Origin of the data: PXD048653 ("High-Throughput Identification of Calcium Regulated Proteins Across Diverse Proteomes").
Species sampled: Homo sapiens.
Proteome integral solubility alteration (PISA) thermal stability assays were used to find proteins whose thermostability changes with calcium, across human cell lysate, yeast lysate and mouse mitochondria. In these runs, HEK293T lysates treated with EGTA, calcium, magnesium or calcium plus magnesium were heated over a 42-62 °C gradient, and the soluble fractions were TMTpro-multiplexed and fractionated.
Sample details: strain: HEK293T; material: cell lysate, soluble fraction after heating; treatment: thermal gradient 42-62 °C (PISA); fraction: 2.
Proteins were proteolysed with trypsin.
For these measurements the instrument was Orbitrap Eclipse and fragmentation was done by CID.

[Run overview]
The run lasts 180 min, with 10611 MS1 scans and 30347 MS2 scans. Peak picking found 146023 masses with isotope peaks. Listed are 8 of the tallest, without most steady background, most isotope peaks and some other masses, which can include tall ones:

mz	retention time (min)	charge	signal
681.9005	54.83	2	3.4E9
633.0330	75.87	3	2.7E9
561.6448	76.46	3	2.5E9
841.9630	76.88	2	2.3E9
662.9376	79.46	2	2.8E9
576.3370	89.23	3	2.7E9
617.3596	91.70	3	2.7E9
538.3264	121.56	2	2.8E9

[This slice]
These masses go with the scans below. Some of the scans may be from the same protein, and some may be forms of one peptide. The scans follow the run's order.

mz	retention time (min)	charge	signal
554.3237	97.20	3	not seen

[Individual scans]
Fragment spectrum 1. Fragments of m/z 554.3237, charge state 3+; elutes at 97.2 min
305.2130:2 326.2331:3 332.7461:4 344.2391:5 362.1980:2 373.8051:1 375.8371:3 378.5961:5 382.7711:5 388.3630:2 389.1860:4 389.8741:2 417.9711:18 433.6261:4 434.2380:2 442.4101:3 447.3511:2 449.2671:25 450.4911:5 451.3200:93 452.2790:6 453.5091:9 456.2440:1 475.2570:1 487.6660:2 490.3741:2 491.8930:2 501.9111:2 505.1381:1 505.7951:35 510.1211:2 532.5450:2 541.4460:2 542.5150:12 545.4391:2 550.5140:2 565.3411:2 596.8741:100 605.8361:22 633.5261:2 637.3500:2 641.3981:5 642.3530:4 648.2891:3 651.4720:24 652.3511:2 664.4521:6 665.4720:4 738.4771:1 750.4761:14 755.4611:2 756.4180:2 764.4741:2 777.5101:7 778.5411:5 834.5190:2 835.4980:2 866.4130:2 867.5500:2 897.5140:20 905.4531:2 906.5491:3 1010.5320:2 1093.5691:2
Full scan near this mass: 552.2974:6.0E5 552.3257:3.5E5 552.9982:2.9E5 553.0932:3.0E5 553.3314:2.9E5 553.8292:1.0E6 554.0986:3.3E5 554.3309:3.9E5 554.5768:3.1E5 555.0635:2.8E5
Proposed sequence: [TMTpro]-FQAMDISLK[TMTpro] (confidence 0.75)
Protein: Cell division control protein 45 homolog (CDC45, O75419), if the peptide is right
Assignments:
| m/z | ion |
|---|---|
| 305.2130 | intact tag |
| 326.2331 | y3++ |
| 382.7711 | y4++ |
| 451.3200 | y1 |
| 452.2790 | b1 |
| 505.7951 | y6++ |
| 1010.5320 | b6 |

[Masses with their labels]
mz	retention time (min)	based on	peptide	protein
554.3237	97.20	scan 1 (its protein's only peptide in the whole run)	[TMTpro]-FQAMDISLK[TMTpro] (uncertain)	CDC45, if the peptide is right (rests on one peptide)